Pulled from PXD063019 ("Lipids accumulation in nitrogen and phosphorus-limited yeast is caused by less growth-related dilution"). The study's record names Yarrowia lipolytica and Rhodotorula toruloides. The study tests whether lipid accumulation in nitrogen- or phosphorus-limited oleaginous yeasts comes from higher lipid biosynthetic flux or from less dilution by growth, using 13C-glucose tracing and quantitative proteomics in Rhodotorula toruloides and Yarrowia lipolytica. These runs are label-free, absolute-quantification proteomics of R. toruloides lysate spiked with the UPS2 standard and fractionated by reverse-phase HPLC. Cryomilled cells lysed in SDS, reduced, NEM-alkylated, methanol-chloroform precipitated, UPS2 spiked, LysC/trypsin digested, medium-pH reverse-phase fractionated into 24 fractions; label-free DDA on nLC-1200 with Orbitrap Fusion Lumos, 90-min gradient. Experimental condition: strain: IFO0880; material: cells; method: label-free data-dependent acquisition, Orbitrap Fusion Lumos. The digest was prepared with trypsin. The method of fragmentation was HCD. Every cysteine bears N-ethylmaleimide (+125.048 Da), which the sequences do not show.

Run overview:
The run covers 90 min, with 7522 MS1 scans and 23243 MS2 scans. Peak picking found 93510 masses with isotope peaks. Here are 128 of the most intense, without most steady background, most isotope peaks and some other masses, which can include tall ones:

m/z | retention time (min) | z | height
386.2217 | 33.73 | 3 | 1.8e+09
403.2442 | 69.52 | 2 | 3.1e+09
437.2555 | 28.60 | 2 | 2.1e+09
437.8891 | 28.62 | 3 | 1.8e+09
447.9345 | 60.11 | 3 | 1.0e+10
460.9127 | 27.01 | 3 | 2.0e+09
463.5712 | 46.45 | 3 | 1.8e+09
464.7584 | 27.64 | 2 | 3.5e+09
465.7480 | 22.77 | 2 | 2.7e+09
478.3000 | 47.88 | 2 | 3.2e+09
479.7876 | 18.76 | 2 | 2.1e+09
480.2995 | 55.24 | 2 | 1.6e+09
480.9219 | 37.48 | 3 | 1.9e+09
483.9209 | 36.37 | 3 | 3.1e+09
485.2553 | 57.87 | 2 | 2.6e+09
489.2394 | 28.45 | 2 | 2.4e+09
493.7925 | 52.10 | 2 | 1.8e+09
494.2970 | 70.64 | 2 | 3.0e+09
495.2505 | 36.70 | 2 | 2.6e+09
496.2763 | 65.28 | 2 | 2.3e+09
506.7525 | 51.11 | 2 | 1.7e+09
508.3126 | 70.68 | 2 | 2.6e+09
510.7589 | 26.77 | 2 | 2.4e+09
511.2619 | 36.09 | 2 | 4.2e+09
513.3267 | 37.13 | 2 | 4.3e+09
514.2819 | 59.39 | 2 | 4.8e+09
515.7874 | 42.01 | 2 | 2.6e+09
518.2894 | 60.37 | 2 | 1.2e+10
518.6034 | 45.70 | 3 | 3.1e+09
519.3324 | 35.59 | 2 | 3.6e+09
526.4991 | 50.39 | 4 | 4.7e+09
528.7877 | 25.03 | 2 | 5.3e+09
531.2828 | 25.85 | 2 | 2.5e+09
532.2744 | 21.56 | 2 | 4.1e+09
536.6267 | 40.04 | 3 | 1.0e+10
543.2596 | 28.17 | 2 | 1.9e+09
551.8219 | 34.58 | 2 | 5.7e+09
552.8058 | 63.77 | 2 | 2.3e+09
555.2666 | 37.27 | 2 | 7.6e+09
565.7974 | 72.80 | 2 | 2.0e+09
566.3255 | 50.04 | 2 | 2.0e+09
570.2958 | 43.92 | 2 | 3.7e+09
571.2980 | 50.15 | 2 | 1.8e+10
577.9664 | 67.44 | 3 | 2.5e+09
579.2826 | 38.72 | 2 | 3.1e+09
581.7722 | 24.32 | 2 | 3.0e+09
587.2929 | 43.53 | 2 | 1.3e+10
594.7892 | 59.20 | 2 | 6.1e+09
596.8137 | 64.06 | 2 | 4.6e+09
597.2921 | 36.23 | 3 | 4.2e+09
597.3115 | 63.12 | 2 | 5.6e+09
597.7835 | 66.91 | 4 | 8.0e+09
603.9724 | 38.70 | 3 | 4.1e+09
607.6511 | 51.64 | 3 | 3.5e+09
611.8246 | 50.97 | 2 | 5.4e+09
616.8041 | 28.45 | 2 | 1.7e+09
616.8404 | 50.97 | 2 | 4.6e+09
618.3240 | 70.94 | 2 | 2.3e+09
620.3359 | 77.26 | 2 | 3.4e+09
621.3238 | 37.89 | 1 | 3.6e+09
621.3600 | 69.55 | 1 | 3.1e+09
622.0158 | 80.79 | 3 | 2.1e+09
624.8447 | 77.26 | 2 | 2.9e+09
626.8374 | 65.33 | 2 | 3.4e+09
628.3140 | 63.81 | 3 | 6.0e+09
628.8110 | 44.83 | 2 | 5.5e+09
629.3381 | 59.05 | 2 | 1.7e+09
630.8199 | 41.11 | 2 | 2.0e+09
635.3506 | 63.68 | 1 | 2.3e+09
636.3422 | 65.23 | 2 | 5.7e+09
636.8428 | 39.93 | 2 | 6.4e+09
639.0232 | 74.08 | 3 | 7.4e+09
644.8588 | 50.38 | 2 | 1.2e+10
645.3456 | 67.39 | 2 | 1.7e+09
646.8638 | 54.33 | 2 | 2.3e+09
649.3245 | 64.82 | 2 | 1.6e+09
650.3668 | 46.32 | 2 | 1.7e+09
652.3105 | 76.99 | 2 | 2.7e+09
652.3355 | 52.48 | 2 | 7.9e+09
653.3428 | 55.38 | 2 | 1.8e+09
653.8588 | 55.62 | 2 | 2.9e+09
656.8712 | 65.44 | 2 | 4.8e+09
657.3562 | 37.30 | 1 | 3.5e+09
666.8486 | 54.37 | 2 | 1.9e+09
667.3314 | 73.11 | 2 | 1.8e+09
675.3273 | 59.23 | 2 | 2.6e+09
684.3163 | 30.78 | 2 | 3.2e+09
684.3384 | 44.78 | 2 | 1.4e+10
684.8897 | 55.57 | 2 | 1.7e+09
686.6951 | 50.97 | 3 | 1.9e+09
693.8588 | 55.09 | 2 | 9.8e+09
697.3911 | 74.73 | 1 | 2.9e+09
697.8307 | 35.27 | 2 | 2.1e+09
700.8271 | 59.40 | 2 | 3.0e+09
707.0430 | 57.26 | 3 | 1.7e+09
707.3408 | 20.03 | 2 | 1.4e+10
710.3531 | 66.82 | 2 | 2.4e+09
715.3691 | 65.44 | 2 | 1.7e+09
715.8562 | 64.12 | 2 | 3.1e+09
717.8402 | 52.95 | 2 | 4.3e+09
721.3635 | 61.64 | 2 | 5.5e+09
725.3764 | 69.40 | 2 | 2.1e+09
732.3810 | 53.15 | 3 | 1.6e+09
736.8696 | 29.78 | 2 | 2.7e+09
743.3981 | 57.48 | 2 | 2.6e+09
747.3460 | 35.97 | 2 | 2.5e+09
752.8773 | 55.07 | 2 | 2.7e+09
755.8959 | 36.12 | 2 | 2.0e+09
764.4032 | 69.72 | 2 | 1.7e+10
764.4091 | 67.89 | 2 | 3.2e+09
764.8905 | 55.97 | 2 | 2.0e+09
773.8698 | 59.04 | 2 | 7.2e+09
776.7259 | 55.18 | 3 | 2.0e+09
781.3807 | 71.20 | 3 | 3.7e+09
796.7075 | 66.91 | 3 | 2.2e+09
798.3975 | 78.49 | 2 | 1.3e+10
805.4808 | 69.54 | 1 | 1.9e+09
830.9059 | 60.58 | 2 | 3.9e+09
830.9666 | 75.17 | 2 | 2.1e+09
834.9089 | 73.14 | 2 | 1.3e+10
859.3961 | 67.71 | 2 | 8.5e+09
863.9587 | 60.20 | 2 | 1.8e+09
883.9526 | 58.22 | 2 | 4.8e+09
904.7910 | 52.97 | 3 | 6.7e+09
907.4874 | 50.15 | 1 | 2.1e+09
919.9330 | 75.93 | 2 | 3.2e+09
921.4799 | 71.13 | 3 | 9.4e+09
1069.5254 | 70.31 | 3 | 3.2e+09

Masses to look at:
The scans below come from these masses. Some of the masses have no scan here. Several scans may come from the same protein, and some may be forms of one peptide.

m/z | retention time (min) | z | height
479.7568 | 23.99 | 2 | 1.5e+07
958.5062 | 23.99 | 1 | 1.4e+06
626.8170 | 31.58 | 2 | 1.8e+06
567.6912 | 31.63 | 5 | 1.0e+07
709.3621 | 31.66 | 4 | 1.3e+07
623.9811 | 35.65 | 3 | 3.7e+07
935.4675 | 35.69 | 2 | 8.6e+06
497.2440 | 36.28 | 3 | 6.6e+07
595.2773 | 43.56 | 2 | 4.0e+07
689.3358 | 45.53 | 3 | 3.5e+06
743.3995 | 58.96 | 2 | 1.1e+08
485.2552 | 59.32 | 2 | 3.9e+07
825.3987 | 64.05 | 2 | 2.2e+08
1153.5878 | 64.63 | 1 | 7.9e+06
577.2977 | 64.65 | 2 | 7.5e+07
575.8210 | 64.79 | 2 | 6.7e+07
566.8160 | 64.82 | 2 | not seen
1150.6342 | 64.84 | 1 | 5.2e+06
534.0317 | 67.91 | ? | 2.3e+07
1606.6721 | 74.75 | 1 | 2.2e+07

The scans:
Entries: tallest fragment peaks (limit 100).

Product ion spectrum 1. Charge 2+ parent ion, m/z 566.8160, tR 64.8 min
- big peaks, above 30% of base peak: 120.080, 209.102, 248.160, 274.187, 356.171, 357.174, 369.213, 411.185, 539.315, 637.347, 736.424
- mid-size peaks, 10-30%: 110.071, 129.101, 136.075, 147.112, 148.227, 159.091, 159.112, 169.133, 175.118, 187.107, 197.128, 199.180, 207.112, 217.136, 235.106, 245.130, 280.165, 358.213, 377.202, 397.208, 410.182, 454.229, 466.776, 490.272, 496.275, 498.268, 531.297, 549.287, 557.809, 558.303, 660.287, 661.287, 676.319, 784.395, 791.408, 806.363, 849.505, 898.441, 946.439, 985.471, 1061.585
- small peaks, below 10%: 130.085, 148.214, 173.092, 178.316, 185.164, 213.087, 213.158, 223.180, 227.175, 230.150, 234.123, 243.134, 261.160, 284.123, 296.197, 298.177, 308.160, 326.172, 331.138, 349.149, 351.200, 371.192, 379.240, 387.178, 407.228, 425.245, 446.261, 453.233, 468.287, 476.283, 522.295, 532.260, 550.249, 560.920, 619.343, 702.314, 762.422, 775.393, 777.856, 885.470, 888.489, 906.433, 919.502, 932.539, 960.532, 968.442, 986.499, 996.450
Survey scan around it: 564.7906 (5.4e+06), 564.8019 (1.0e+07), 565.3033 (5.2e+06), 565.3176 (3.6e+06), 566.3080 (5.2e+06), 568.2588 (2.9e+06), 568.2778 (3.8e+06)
Proposed peptides:
  AET(-h2o)LVFLETK (prob. 85%)
Protein: Probable electron transfer flavoprotein subunit alpha (RHTO0S_09e00166g, A0A061BB11)
Ion assignments:
ion	m/z
F immonium	120.080
y1-H2O	129.101
y1-NH3	130.085
y1	147.112
a2	173.092
y2-H2O	230.150
y2	248.160
b3	284.123
internal T(-h2o)LV	296.197
internal ET(-h2o)L-H2O	308.160
internal ET(-h2o)L	326.172
a4	369.213
y3	377.202
b4	397.208
y8^2	466.776
b5	496.275
y9-H2O^2	522.295
y9^2	531.297
precursor-H2O^2	557.809
precursor-NH3^2	558.303
y5-H2O	619.343
y6	736.424
y7	849.505
b8	885.470
y8	932.539
y9	1061.585

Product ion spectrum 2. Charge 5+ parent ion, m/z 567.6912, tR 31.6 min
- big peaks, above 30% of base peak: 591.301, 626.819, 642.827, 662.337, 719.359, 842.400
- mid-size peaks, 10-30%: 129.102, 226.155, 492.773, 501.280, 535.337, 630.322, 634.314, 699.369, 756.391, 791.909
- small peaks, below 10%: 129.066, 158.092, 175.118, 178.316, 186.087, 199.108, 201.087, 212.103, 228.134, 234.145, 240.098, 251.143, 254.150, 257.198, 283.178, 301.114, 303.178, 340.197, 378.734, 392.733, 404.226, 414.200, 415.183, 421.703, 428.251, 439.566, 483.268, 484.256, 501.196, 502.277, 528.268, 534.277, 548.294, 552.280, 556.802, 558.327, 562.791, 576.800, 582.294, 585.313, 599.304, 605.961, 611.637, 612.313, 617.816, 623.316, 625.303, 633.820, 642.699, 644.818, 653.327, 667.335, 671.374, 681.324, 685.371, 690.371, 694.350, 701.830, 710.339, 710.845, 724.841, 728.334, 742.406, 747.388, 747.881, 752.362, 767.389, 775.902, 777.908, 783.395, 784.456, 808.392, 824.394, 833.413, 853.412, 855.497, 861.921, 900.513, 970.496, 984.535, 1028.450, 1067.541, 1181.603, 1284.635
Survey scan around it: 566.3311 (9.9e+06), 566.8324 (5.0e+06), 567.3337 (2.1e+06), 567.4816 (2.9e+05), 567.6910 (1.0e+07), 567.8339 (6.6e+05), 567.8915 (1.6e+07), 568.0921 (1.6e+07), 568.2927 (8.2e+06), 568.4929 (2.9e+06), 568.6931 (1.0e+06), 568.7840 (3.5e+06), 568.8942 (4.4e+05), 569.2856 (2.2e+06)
Proposed peptides:
  KKPTSELAEQGDLNAAGGPKPDEPTQR (prob. 99%)
Protein: BY PROTMAP: gi|472582264|gb|EMS19960.1| SH3 domain protein [Rhodosporidium toruloides NP11] gi|647399630|emb|CDR44528.1| RHTO0S09e05622g1_1 [Rhodosporidium toruloides] (FGENESH: predicted gene_11.112, A0A0K3CMR4)
Ion assignments:
ion	m/z
internal AG	129.066
b2^2	129.102
y1-NH3	158.092
y1	175.118
internal QG	186.087
internal PT	199.108
internal AE	201.087
internal GGP	212.103
internal KP	226.155
internal LN	228.134
y4^2	251.143
b2	257.198
internal GPK	283.178
internal QGD	301.114
y2	303.178
internal GGPK	340.197
b7^2	392.733
y3	404.226
internal QGDL	414.200
internal PTSE	415.183
y7^2	421.703
b8^2	428.251
y4-H2O	483.268
y4-NH3	484.256
b9^2	492.773
y4	501.280
internal PTSEL	528.268
y9^2	534.277
b10-NH3^2	548.294
b10^2	556.802
y10^2	562.791
b11-NH3^2	576.800
y11-H2O^2	582.294
b11^2	585.313
y11^2	591.301
internal PTSELA	599.304
y5-H2O	612.313
y12-H2O^2	617.816
y12^2	626.819
y5	630.322
b12-H2O^2	633.820
b12-NH3^2	634.314
b12^2	642.827
y13-H2O^2	653.327
y13^2	662.337
b6	671.374
b13^2	699.369
y14-NH3^2	710.845
y14^2	719.359
b14-H2O^2	747.388
b14-NH3^2	747.881
b14^2	756.391
y15-NH3^2	767.389
y15^2	775.902
b15-NH3^2	783.395
b7	784.456
b15^2	791.909
y7-H2O	824.394
y16^2	833.413
y7	842.400
y17-NH3^2	853.412
b8	855.497
y17^2	861.921
y8	970.496
b9	984.535
y9	1067.541
y11	1181.603
b12	1284.635

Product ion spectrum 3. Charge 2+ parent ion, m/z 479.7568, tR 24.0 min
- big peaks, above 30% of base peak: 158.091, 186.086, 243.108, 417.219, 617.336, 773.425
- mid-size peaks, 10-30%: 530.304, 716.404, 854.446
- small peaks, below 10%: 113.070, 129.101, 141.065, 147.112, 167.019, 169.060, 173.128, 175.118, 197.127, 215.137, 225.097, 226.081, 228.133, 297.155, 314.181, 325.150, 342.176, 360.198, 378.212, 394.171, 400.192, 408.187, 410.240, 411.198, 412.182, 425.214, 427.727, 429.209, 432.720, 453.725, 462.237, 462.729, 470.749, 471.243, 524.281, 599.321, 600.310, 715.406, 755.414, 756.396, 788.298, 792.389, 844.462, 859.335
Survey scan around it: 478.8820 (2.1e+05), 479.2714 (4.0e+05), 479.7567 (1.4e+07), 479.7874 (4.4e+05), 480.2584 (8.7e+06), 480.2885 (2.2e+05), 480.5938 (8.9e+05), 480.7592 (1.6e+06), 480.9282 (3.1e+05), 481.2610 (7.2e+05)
Proposed peptides:
  NAGVSIGGQR (prob. 99%)
Protein: BY PROTMAP: gi|472584402|gb|EMS21996.1| DNA/RNA helicase, DEAD/DEAH box type [Rhodosporidium toruloides NP11] gi|647395260|emb|CDR36546.1| RHTO0S02e03576g1_1 [Rhodosporidium toruloides] (FGENESH: predicted gene_8.401, A0A0K3CJH8)
Ion assignments:
ion	m/z
a2	158.091
b2-NH3	169.060
y1	175.118
b2	186.086
b3-H2O	225.097
b3-NH3	226.081
internal AGV	228.133
b3	243.108
a4	314.181
b4-NH3	325.150
b4	342.176
y3	360.198
y8-H2O^2	378.212
y4-NH3	400.192
b5-H2O	411.198
b5-NH3	412.182
y4	417.219
b5	429.209
precursor-H2O^2	470.749
precursor-NH3^2	471.243
b6-H2O	524.281
y5	530.304
y6-NH3	600.310
y6	617.336
y7	716.404
y8-H2O	755.414
y8-NH3	756.396
y8	773.425
y9	844.462

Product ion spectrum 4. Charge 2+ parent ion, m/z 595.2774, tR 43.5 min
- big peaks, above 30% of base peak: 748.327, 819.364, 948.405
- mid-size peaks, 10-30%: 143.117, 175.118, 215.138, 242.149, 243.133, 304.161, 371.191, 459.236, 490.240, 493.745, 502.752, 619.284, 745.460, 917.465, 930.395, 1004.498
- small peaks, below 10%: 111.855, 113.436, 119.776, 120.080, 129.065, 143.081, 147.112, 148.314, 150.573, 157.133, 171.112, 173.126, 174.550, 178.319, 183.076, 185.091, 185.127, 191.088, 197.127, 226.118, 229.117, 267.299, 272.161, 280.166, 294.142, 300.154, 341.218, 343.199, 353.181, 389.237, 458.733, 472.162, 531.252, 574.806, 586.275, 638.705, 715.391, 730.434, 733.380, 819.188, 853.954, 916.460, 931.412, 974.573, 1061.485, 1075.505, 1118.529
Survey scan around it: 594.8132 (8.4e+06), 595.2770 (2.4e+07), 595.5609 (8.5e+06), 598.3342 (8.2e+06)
Proposed peptides:
  AGLEAEEWER (prob. 99%)
Protein: BY PROTMAP: gi|472584402|gb|EMS21996.1| DNA/RNA helicase, DEAD/DEAH box type [Rhodosporidium toruloides NP11] gi|647395260|emb|CDR36546.1| RHTO0S02e03576g1_1 [Rhodosporidium toruloides] (FGENESH: predicted gene_8.401, A0A0K3CJH8)
Ion assignments:
ion	m/z
b2	129.065
internal GL-CO	143.117
internal GL	171.112
y1	175.118
internal LE-CO	215.138
b3	242.149
internal LE	243.133
internal GLE	300.154
y2	304.161
a4	343.199
b4-H2O	353.181
b4	371.191
y3	490.240
y8^2	531.252
precursor-H2O^2	586.275
y4	619.284
y5	748.327
y6	819.364
y7-H2O	930.395
y7	948.405
y8	1061.485

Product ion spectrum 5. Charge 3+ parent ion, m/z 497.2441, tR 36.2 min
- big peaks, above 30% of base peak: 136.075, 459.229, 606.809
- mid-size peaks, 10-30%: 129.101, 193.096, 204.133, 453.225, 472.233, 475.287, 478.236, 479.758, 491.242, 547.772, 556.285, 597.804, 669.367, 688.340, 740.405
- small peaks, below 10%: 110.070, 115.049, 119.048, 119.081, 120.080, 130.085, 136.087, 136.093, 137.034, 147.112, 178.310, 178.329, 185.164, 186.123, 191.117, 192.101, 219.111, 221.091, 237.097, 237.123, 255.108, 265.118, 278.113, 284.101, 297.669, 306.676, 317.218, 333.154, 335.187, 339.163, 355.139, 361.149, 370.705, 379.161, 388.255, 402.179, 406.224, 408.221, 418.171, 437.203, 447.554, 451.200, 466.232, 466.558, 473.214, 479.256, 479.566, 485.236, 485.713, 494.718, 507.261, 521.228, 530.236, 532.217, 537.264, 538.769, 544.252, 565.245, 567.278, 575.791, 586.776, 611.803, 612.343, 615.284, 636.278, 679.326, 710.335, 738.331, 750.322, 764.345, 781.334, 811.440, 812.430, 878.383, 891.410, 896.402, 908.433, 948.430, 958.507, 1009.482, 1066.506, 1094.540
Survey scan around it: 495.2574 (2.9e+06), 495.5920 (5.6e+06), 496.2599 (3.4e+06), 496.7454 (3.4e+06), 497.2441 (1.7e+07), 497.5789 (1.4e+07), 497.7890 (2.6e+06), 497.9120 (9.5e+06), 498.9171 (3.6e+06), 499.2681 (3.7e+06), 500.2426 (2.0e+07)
Proposed peptides:
  GGYTH(ox)FAAGHSALGK (prob. 90%)
Protein: Probable electron transfer flavoprotein subunit alpha (RHTO0S_09e00166g, A0A061BB11)
Ion assignments:
ion	m/z
H immonium	110.070
b2	115.049
F immonium	120.080
y1-H2O	129.101
y1-NH3	130.085
Y immonium	136.075
y1	147.112
y2-H2O	186.123
internal FA-CO	191.117
internal GY-CO	193.096
y2	204.133
internal FA	219.111
internal GY	221.091
internal TH(ox)-H2O	237.097
internal YT-CO	237.123
internal TH(ox)	255.108
internal YT	265.118
b3	278.113
y6-H2O^2	297.669
y6^2	306.676
y3	317.218
y7^2	335.187
b4-H2O	361.149
y8^2	370.705
b4	379.161
y4	388.255
b8-H2O^2	402.179
y9^2	406.224
internal YTH(ox)	418.171
y13^3	459.229
internal TH(ox)FA	473.214
y5	475.287
y14^3	478.236
y10^2	479.758
precursor-H2O^3	491.242
b5	532.217
y11-NH3^2	547.772
y11^2	556.285
y12-H2O^2	597.804
y12^2	606.809
y6	612.343
y7	669.367
y13^2	688.340
y8	740.405
b7	750.322
y9	811.440
b9	878.383
y10	958.507
y11-NH3	1094.540

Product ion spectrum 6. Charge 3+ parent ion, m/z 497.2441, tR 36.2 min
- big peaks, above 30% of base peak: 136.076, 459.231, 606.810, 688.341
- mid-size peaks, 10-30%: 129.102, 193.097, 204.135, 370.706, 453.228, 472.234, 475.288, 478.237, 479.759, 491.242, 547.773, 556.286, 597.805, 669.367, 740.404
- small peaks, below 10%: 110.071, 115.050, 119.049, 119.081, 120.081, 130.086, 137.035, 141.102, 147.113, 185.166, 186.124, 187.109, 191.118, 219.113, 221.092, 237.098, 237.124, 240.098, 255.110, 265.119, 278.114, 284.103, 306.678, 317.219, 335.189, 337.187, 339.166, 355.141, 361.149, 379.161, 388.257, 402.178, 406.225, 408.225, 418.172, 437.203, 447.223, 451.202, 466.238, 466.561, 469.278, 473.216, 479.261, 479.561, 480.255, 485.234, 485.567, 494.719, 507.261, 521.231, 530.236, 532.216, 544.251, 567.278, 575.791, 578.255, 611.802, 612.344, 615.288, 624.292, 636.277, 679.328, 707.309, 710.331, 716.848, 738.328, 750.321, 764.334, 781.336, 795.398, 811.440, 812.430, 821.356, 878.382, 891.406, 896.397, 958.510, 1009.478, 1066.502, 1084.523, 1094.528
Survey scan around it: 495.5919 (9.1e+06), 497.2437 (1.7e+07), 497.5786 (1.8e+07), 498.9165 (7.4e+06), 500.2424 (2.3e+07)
Same precursor as scan 5 and at about the same time. The peaks in common include scan 5's y9^2, y10, y10^2, y11^2, y12^2, y13^2, y13^3 and y14^3.
Proposed peptides:
  GGYTH(ox)FAAGHSALGK (prob. 90%)
Protein: Probable electron transfer flavoprotein subunit alpha (RHTO0S_09e00166g, A0A061BB11)
Ion assignments:
ion	m/z
H immonium	110.071
b2	115.050
F immonium	120.081
y1-H2O	129.102
y1-NH3	130.086
Y immonium	136.076
y1	147.113
y2-H2O	186.124
y2-NH3	187.109
internal FA-CO	191.118
internal GY-CO	193.097
y2	204.135
internal FA	219.113
internal GY	221.092
internal TH(ox)-H2O	237.098
internal YT-CO	237.124
internal TH(ox)	255.110
internal YT	265.119
b3	278.114
y6^2	306.678
y3	317.219
y7^2	335.189
b4-H2O	361.149
y8^2	370.706
b4	379.161
y4	388.257
b8-H2O^2	402.178
y9^2	406.225
internal YTH(ox)	418.172
y13^3	459.231
internal TH(ox)FA	473.216
y5	475.288
y14^3	478.237
y10^2	479.759
precursor-H2O^3	491.242
b5	532.216
y11-NH3^2	547.773
y11^2	556.286
b12-H2O^2	578.255
y12-H2O^2	597.805
y12^2	606.810
y6	612.344
y7	669.367
y13^2	688.341
y14^2	716.848
y8	740.404
b7	750.321
y9	811.440
b8	821.356
b9	878.382
y10	958.510
y11-NH3	1094.528

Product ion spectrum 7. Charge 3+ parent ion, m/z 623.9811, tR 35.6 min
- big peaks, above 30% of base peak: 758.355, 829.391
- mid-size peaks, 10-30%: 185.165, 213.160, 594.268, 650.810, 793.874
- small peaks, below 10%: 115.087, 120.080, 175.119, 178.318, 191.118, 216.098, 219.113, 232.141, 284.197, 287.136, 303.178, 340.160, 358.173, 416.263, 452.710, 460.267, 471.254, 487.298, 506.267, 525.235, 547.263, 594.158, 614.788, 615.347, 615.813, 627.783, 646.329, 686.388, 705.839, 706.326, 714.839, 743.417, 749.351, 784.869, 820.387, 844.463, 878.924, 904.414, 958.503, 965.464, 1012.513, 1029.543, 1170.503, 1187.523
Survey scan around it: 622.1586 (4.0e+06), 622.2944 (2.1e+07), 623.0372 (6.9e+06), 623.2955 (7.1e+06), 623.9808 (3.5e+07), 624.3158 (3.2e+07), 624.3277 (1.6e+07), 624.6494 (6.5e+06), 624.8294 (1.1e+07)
Proposed peptides:
  LVAASQLPADEEGERER (prob. 99%)
Protein: EKC/KEOPS complex subunit CGI121 (AAT19DRAFT_14045, A0A2T0AAH5)
Ion assignments:
ion	m/z
y1	175.119
a2	185.165
b2	213.160
internal SQ	216.098
b3	284.197
y2-NH3	287.136
internal AASQ	358.173
y7^2	452.710
y3	460.267
y10^2	594.268
y5	646.329
y11^2	650.810
y12-H2O^2	705.839
y12-NH3^2	706.326
y12^2	714.839
y13-H2O^2	749.351
y13^2	758.355
y14-H2O^2	784.869
y14^2	793.874
y15-H2O^2	820.387
y15^2	829.391
y16^2	878.924
y7	904.414
y10-NH3	1170.503
y10	1187.523
Apparently also in the isolation window: FAANTGAQAIAGR (2+), giving b2 219.113, y2 232.141, y3 303.178, y4 416.263, y5 487.298, y8 743.417, y9 844.463, y10 958.503, y11 1029.543

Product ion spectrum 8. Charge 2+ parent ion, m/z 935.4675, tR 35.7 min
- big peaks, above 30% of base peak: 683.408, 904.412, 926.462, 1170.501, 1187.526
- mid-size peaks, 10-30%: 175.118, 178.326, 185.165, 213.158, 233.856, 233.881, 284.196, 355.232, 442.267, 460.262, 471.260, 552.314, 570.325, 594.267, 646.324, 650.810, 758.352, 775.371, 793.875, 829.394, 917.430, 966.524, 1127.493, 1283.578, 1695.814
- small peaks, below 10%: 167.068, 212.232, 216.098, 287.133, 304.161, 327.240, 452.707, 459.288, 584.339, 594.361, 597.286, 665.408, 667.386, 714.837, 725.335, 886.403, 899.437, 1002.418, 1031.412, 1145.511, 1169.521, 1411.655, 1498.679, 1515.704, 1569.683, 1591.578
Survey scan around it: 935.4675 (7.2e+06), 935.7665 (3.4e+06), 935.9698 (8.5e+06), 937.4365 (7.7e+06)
Same neutral mass as scan 7, in a different charge state and at about the same time. The peaks in common include that scan's y7, y10, y10^2, y11^2, y12^2, y13^2, y14^2 and y15^2.
Proposed peptides:
  LVAASQLPADEEGERER (prob. 99%)
Protein: EKC/KEOPS complex subunit CGI121 (AAT19DRAFT_14045, A0A2T0AAH5)
Ion assignments:
ion	m/z
y1	175.118
a2	185.165
b2	213.158
internal SQ	216.098
b3	284.196
y2-NH3	287.133
y2	304.161
a4	327.240
b4	355.232
b5	442.267
y3	460.262
b6-H2O	552.314
b6	570.325
y10^2	594.267
y5	646.324
y11^2	650.810
b7	683.408
y12^2	714.837
y13^2	758.352
y6	775.371
y14^2	793.875
y15^2	829.394
y7-H2O	886.403
y7	904.412
precursor-H2O^2	926.462
b10	966.524
y8-NH3	1002.418
y10-H2O	1169.521
y10-NH3	1170.501
y10	1187.526
y11-NH3	1283.578
y12-NH3	1411.655
y13-NH3	1498.679
y13	1515.704
b16	1695.814

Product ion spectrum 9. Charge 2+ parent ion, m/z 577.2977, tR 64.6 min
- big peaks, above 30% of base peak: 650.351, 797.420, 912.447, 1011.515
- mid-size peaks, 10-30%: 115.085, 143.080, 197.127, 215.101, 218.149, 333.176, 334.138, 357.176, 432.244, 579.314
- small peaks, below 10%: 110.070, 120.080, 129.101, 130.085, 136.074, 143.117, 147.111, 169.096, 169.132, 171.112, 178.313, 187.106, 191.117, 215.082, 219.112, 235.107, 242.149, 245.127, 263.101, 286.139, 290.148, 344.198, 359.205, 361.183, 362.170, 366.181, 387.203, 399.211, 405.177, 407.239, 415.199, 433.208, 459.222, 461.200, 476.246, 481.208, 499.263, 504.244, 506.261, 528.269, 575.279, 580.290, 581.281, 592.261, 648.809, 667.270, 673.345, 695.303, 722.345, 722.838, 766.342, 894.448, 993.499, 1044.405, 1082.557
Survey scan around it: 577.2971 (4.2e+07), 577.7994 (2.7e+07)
Proposed peptides:
  AAVDFAFVDAK (prob. 99%)
Protein: EKC/KEOPS complex subunit CGI121 (AAT19DRAFT_14045, A0A2T0AAH5)
Ion assignments:
ion	m/z
a2	115.085
F immonium	120.080
y1-H2O	129.101
y1-NH3	130.085
b2	143.080
internal AV-CO	143.117
y1	147.111
internal AV	171.112
internal VD-CO	187.106
internal FA-CO	191.117
internal VD	215.101
y2	218.149
internal FA	219.112
internal DF-CO	235.107
b3	242.149
internal DF	263.101
internal AVD	286.139
y3	333.176
internal DFA	334.138
b4	357.176
internal VDF	362.170
internal FAF	366.181
y7^2	399.211
y4	432.244
internal AVDF	433.208
a5	476.246
internal DFAF	481.208
b5	504.244
y9^2	506.261
b6	575.279
y5	579.314
y6	650.351
b7	722.345
y7	797.420
y8-H2O	894.448
y8	912.447
y9-H2O	993.499
y9	1011.515
y10	1082.557

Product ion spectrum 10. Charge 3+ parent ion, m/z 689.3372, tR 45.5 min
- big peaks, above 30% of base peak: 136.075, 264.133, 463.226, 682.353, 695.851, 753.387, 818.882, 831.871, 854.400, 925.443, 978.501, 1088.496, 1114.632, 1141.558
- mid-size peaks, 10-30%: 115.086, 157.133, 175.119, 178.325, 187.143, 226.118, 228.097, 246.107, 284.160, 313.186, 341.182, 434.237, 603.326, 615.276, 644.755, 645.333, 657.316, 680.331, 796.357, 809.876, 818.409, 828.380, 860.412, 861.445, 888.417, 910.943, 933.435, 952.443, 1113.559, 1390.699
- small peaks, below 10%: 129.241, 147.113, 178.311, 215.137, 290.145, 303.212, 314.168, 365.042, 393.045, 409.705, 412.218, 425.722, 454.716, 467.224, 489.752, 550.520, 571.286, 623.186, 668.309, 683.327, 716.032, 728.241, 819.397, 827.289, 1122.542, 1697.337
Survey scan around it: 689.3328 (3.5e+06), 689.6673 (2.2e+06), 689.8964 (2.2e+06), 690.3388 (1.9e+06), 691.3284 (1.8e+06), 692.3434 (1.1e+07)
Proposed peptides:
  RPAIEDAPQYPNVYM(ox)ASK (prob. 90%)
Protein: BY PROTMAP: gi|472584402|gb|EMS21996.1| DNA/RNA helicase, DEAD/DEAH box type [Rhodosporidium toruloides NP11] gi|647395260|emb|CDR36546.1| RHTO0S02e03576g1_1 [Rhodosporidium toruloides] (FGENESH: predicted gene_8.401, A0A0K3CJH8)
Ion assignments:
ion	m/z
Y immonium	136.075
y1	147.113
internal AIE	314.168
b8^2	425.722
y8-NH3^2	454.716
y8^2	463.226
b9^2	489.752
b10^2	571.286
y5	615.276
y11^2	657.316
b12-NH3^2	668.309
b6	682.353
precursor-H2O^3	683.327
b7	753.387
y7	828.380
y8-CH4SO	861.445
y8	925.443
b9	978.501
y9	1088.496
a10	1113.559
b10	1141.558

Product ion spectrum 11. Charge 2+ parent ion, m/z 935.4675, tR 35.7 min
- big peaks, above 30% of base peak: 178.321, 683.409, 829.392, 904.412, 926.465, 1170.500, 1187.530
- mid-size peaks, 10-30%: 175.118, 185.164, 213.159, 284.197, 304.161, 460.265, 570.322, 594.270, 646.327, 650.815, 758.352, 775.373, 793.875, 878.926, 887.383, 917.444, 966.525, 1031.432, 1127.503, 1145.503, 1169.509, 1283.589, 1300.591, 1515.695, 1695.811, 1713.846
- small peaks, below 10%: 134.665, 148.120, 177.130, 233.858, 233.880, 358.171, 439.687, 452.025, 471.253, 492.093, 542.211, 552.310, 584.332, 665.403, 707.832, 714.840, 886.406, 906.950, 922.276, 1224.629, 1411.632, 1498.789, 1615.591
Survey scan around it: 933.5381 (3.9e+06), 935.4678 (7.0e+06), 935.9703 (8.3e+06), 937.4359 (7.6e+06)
The same precursor as scan 8 and at about the same time. Recurring here: that scan's y10, y10^2, y11^2, y12^2, y13, y13^2, y14^2 and y15^2.
Proposed peptides:
  LVAASQLPADEEGERER (prob. 99%)
Protein: EKC/KEOPS complex subunit CGI121 (AAT19DRAFT_14045, A0A2T0AAH5)
Ion assignments:
ion	m/z
y1	175.118
a2	185.164
b2	213.159
b3	284.197
y2	304.161
internal AASQ	358.171
y3	460.265
internal PADEE	542.211
b6-H2O	552.310
b6	570.322
y10^2	594.270
y5	646.327
y11^2	650.815
b7-H2O	665.403
b7	683.409
y12^2	714.840
y13^2	758.352
y6	775.373
y14^2	793.875
y15^2	829.392
y16^2	878.926
y7-H2O	886.406
y7-NH3	887.383
y7	904.412
precursor-H2O^2	926.465
b10	966.525
y10-H2O	1169.509
y10-NH3	1170.500
y10	1187.530
b12	1224.629
y11-NH3	1283.589
y11	1300.591
y12-NH3	1411.632
y13	1515.695
b16	1695.811

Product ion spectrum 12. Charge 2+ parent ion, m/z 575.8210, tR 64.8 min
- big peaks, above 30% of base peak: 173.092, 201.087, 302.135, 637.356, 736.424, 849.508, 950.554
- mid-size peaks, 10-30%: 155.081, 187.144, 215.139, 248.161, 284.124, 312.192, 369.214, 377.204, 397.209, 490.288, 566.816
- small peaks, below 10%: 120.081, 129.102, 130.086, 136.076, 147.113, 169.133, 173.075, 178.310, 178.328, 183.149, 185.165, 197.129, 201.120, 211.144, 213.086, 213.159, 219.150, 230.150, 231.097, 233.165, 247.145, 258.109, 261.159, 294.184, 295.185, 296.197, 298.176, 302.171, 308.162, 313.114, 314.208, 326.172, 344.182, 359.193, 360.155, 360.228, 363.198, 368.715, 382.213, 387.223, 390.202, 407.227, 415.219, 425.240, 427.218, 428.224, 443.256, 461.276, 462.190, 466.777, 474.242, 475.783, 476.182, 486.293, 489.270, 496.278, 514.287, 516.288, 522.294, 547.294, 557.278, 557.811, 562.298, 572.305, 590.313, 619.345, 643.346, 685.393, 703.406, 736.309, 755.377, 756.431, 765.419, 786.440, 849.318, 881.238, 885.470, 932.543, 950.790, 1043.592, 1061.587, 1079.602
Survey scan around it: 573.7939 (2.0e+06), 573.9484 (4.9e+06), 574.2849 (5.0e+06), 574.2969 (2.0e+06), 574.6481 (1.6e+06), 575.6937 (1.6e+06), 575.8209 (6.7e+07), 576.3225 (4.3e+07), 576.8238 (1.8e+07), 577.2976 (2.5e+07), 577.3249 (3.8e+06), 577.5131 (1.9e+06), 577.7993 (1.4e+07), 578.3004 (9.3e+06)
Against scan 1, the neutral mass is about 18.01 Da heavier. The peaks in common include that scan's y1, y2, y3, y6 and y7. Moved by the same mass, divided by the ion's charge: scan 1's b3 to 302.135, b4 to 415.219, b5 to 514.287, y8 to 950.554, y8^2 to 475.783.
Proposed peptides:
  AETLVFLETK (prob. 99%)
Protein: Probable electron transfer flavoprotein subunit alpha (RHTO0S_09e00166g, A0A061BB11)
Ion assignments:
ion	m/z
F immonium	120.081
y1-H2O	129.102
y1-NH3	130.086
y1	147.113
a2	173.092
internal LV-CO	185.165
internal TL-CO	187.144
internal TL-H2O	197.129
b2	201.087
internal ET-H2O	213.086
internal LV	213.159
internal TL	215.139
internal VF-CO	219.150
y2-H2O	230.150
internal ET	231.097
internal FL-CO	233.165
internal VF	247.145
y2	248.161
internal FL	261.159
b3-H2O	284.124
internal TLV-H2O	296.197
b3	302.135
internal TLV	314.208
internal ETL-H2O	326.172
internal ETL	344.182
y3-H2O	359.193
internal LVF	360.228
y6^2	368.715
y3	377.204
a4	387.223
internal FLE	390.202
b4-H2O	397.209
b4	415.219
internal TLVF	461.276
y8-H2O^2	466.777
y8^2	475.783
a5	486.293
internal VFLE	489.270
y4	490.288
b5-H2O	496.278
b5	514.287
precursor-H2O^2	566.816
y5-H2O	619.345
y5	637.356
b6-H2O	643.346
y6	736.424
b7-H2O	756.431
y7	849.508
b8-H2O	885.470
y8-H2O	932.543
y8	950.554
y9-H2O	1061.587
y9	1079.602

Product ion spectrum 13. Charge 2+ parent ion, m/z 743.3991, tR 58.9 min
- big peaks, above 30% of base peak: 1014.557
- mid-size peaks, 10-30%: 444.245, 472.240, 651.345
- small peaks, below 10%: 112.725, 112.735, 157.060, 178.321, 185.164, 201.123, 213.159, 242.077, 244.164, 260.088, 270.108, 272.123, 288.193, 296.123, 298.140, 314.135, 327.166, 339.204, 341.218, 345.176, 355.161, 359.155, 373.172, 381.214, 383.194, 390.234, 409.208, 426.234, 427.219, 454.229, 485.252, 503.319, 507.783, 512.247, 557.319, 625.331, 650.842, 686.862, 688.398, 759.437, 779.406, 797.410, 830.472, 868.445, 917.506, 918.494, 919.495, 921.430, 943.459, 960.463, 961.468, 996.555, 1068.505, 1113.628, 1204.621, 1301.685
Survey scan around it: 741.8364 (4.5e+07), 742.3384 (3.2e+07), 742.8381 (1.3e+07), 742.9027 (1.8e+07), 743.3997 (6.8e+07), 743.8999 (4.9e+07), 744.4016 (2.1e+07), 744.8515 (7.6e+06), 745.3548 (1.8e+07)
Proposed peptides:
  GDSLVPSAANAITAAK (prob. 99%)
Protein: Probable electron transfer flavoprotein subunit alpha (RHTO0S_09e00166g, A0A061BB11)
Ion assignments:
ion	m/z
internal LV-CO	185.164
y2-NH3	201.123
internal LV	213.159
b3-H2O	242.077
b3	260.088
internal PSAA	327.166
a4	345.176
b4-H2O	355.161
b4	373.172
y4	390.234
a5	444.245
b5-H2O	454.229
b5	472.240
y5	503.319
y11^2	507.783
internal PSAANA	512.247
y12^2	557.319
y7	688.398
y8	759.437
y9	830.472
y10	917.506
y11-H2O	996.555
y11	1014.557
y12	1113.628
Apparently also in the isolation window: IAPGDITYEALPPK (2+), giving y2 244.164, b4 339.204, y3 341.218, y8 918.494, b9 960.463

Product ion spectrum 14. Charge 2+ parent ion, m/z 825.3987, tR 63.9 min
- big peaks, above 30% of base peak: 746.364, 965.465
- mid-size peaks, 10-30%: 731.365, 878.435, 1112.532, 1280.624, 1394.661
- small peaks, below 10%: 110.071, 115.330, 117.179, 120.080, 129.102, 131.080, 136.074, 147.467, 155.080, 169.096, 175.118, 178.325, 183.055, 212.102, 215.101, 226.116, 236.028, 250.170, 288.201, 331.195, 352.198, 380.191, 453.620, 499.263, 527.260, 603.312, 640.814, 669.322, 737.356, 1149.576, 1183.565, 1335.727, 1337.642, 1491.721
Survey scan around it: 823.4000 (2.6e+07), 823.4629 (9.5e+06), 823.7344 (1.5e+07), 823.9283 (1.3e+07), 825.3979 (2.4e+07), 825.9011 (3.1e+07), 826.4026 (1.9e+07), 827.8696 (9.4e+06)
Proposed peptides:
  SAPGGPAFSFGAGEELR (prob. 99%)
Protein: BY PROTMAP: gi|472582264|gb|EMS19960.1| SH3 domain protein [Rhodosporidium toruloides NP11] gi|647399630|emb|CDR44528.1| RHTO0S09e05622g1_1 [Rhodosporidium toruloides] (FGENESH: predicted gene_11.112, A0A0K3CMR4)
Ion assignments:
ion	m/z
F immonium	120.080
a2	131.080
internal PG	155.080
internal AP	169.096
y1	175.118
internal PGG	212.102
internal APG	226.116
y2	288.201
internal PGGPA	380.191
internal PGGPAF	527.260
y5	603.312
y12^2	640.814
y13^2	669.322
y7	731.365
y15-H2O^2	737.356
y15^2	746.364
y8	878.435
y9	965.465
y10	1112.532
y11	1183.565
y12	1280.624
y13	1337.642
y14	1394.661
y15	1491.721

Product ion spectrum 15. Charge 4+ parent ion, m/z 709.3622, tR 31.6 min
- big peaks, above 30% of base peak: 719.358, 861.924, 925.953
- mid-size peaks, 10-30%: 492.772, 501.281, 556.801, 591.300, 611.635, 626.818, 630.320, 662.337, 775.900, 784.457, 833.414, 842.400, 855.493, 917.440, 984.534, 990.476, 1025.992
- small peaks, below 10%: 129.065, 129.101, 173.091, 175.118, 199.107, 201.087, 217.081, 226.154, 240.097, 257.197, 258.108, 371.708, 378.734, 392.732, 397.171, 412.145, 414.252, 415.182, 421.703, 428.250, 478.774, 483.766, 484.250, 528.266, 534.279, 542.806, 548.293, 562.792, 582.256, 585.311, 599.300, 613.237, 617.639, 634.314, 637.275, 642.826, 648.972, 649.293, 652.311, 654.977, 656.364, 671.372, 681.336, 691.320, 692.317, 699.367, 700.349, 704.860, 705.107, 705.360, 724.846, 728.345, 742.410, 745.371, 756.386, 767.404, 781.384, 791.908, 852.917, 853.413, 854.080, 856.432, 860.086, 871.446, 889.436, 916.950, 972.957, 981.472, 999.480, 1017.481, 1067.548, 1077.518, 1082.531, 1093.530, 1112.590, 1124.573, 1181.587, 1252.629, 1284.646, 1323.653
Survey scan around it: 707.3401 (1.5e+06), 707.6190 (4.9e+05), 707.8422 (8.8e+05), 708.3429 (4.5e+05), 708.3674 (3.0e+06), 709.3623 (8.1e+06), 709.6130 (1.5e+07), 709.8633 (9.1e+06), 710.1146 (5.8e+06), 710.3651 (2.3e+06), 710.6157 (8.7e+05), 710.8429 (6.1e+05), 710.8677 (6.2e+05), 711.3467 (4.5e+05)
The same neutral mass as scan 2, in a different charge state and at about the same time. Recurring here: that scan's y11, y11^2, y12^2, y13^2, y14^2, y15^2, y16^2 and y17^2.
Proposed peptides:
  KKPTSELAEQGDLNAAGGPKPDEPTQR (prob. 99%)
Protein: BY PROTMAP: gi|472582264|gb|EMS19960.1| SH3 domain protein [Rhodosporidium toruloides NP11] gi|647399630|emb|CDR44528.1| RHTO0S09e05622g1_1 [Rhodosporidium toruloides] (FGENESH: predicted gene_11.112, A0A0K3CMR4)
Ion assignments:
ion	m/z
internal AG	129.065
b2^2	129.101
internal AE-CO	173.091
y1	175.118
internal PT	199.107
internal AE	201.087
internal SE	217.081
internal KP	226.154
internal EQ-H2O	240.097
b2	257.197
internal EQ	258.108
b7^2	392.732
internal PTSE	415.182
y7^2	421.703
b8^2	428.250
b9-H2O^2	483.766
y4-NH3	484.250
b9^2	492.772
y4	501.281
internal PTSEL	528.266
y9^2	534.279
b10-NH3^2	548.293
b10^2	556.801
y10^2	562.792
b11^2	585.311
y11^2	591.300
internal PTSELA	599.300
y18^3	617.639
y12^2	626.818
y5	630.320
b12-NH3^2	634.314
b12^2	642.826
y13^2	662.337
b6	671.372
b13^2	699.367
precursor-H2O^4	704.860
precursor-NH3^4	705.107
precursor-NH3^4 M+1	705.360
y14^2	719.358
b14^2	756.386
y15^2	775.900
b7	784.457
b15^2	791.908
y16^2	833.414
y7	842.400
y17-H2O^2	852.917
y17-NH3^2	853.413
b8	855.493
y25^3	860.086
y17^2	861.924
y18-H2O^2	916.950
y18-NH3^2	917.440
y18^2	925.953
y19-H2O^2	981.472
b9	984.534
y19^2	990.476
y20-NH3^2	1017.481
y20^2	1025.992
y9	1067.548
y21^2	1082.531
b10	1112.590
y10	1124.573
y11	1181.587
y12	1252.629
b12	1284.646

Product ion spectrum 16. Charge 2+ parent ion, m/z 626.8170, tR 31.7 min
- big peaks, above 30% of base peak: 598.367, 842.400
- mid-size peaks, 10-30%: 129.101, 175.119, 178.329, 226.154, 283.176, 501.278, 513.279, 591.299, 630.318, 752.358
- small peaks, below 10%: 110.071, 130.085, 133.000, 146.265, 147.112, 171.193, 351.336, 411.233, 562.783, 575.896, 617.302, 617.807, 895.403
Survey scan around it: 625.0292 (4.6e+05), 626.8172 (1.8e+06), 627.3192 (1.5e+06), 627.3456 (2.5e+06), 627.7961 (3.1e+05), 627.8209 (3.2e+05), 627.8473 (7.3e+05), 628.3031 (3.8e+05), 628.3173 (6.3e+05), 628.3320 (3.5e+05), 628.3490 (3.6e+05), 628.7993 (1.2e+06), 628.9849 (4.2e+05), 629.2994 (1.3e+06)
Against scan 2, this peptide measures about 1581.80 Da lighter. Shared peaks include that scan's y1, y4, y5, y7, y10^2 and y11^2.
Proposed peptides:
  AGGPKPDEPTQR (prob. 99%)
Protein: BY PROTMAP: gi|472582264|gb|EMS19960.1| SH3 domain protein [Rhodosporidium toruloides NP11] gi|647399630|emb|CDR44528.1| RHTO0S09e05622g1_1 [Rhodosporidium toruloides] (FGENESH: predicted gene_11.112, A0A0K3CMR4)
Ion assignments:
ion	m/z
y1	175.119
internal PK	226.154
internal GPK	283.176
b5	411.233
y4	501.278
y10^2	562.783
y11^2	591.299
precursor-H2O^2	617.807
y5	630.318
b8	752.358
y7	842.400

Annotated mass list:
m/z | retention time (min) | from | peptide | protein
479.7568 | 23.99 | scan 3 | NAGVSIGGQR | BY PROTMAP: gi|472584402|gb|EMS21996.1| DNA/RNA helicase, DEAD/DEAH box type [Rhodosporidium toruloides NP11] gi|647395260|emb|CDR36546.1| RHTO0S02e03576g1_1 [Rhodosporidium toruloides] (A0A0K3CJH8)
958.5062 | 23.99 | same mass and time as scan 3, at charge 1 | NAGVSIGGQR | BY PROTMAP: gi|472584402|gb|EMS21996.1| DNA/RNA helicase, DEAD/DEAH box type [Rhodosporidium toruloides NP11] gi|647395260|emb|CDR36546.1| RHTO0S02e03576g1_1 [Rhodosporidium toruloides] (A0A0K3CJH8)
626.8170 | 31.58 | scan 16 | AGGPKPDEPTQR | BY PROTMAP: gi|472582264|gb|EMS19960.1| SH3 domain protein [Rhodosporidium toruloides NP11] gi|647399630|emb|CDR44528.1| RHTO0S09e05622g1_1 [Rhodosporidium toruloides] (A0A0K3CMR4)
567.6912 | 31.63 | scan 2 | KKPTSELAEQGDLNAAGGPKPDEPTQR | BY PROTMAP: gi|472582264|gb|EMS19960.1| SH3 domain protein [Rhodosporidium toruloides NP11] gi|647399630|emb|CDR44528.1| RHTO0S09e05622g1_1 [Rhodosporidium toruloides] (A0A0K3CMR4)
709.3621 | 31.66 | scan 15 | KKPTSELAEQGDLNAAGGPKPDEPTQR | BY PROTMAP: gi|472582264|gb|EMS19960.1| SH3 domain protein [Rhodosporidium toruloides NP11] gi|647399630|emb|CDR44528.1| RHTO0S09e05622g1_1 [Rhodosporidium toruloides] (A0A0K3CMR4)
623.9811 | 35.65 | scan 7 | LVAASQLPADEEGERER | EKC/KEOPS complex subunit CGI121 (A0A2T0AAH5)
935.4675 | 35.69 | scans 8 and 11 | LVAASQLPADEEGERER | EKC/KEOPS complex subunit CGI121 (A0A2T0AAH5)
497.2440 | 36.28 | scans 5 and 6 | GGYTH(ox)FAAGHSALGK | Probable electron transfer flavoprotein subunit alpha (A0A061BB11)
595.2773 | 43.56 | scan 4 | AGLEAEEWER | BY PROTMAP: gi|472584402|gb|EMS21996.1| DNA/RNA helicase, DEAD/DEAH box type [Rhodosporidium toruloides NP11] gi|647395260|emb|CDR36546.1| RHTO0S02e03576g1_1 [Rhodosporidium toruloides] (A0A0K3CJH8)
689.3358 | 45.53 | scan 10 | RPAIEDAPQYPNVYM(ox)ASK | BY PROTMAP: gi|472584402|gb|EMS21996.1| DNA/RNA helicase, DEAD/DEAH box type [Rhodosporidium toruloides NP11] gi|647395260|emb|CDR36546.1| RHTO0S02e03576g1_1 [Rhodosporidium toruloides] (A0A0K3CJH8)
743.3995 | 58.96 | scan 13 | GDSLVPSAANAITAAK | Probable electron transfer flavoprotein subunit alpha (A0A061BB11)
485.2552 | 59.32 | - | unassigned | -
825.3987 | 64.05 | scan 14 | SAPGGPAFSFGAGEELR | BY PROTMAP: gi|472582264|gb|EMS19960.1| SH3 domain protein [Rhodosporidium toruloides NP11] gi|647399630|emb|CDR44528.1| RHTO0S09e05622g1_1 [Rhodosporidium toruloides] (A0A0K3CMR4)
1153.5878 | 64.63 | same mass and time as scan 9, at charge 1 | AAVDFAFVDAK | EKC/KEOPS complex subunit CGI121 (A0A2T0AAH5)
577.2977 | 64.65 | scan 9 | AAVDFAFVDAK | EKC/KEOPS complex subunit CGI121 (A0A2T0AAH5)
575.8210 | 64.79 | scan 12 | AETLVFLETK | Probable electron transfer flavoprotein subunit alpha (A0A061BB11)
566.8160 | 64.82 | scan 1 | AET(-h2o)LVFLETK | Probable electron transfer flavoprotein subunit alpha (A0A061BB11)
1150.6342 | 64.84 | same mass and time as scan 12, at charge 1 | AETLVFLETK | Probable electron transfer flavoprotein subunit alpha (A0A061BB11)
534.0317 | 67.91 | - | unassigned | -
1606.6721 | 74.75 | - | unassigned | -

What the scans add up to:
- Scans 1, 5, 6, 12 and 13: 3 peptides of Probable electron transfer flavoprotein subunit alpha (RHTO0S_09e00166g, A0A061BB11). These scans cover residues 26-51 and 111-125 of its 345 residues.
- Scans 2, 14, 15 and 16: 3 peptides of BY PROTMAP: gi|472582264|gb|EMS19960.1| SH3 domain protein [Rhodosporidium toruloides NP11] gi|647399630|emb|CDR44528.1| RHTO0S09e05622g1_1 [Rhodosporidium toruloides] (FGENESH: predicted gene_11.112, A0A0K3CMR4). These scans cover residues 17-33 and 892-918 of its 1345 residues.
- Scans 3, 4 and 10: 3 peptides of BY PROTMAP: gi|472584402|gb|EMS21996.1| DNA/RNA helicase, DEAD/DEAH box type [Rhodosporidium toruloides NP11] gi|647395260|emb|CDR36546.1| RHTO0S02e03576g1_1 [Rhodosporidium toruloides] (FGENESH: predicted gene_8.401, A0A0K3CJH8). These scans cover residues 256-283 and 1768-1777 of its 1812 residues.
- Scans 7, 8, 9 and 11: 2 peptides of EKC/KEOPS complex subunit CGI121 (AAT19DRAFT_14045, A0A2T0AAH5). These scans cover residues 30-57 of its 209 residues.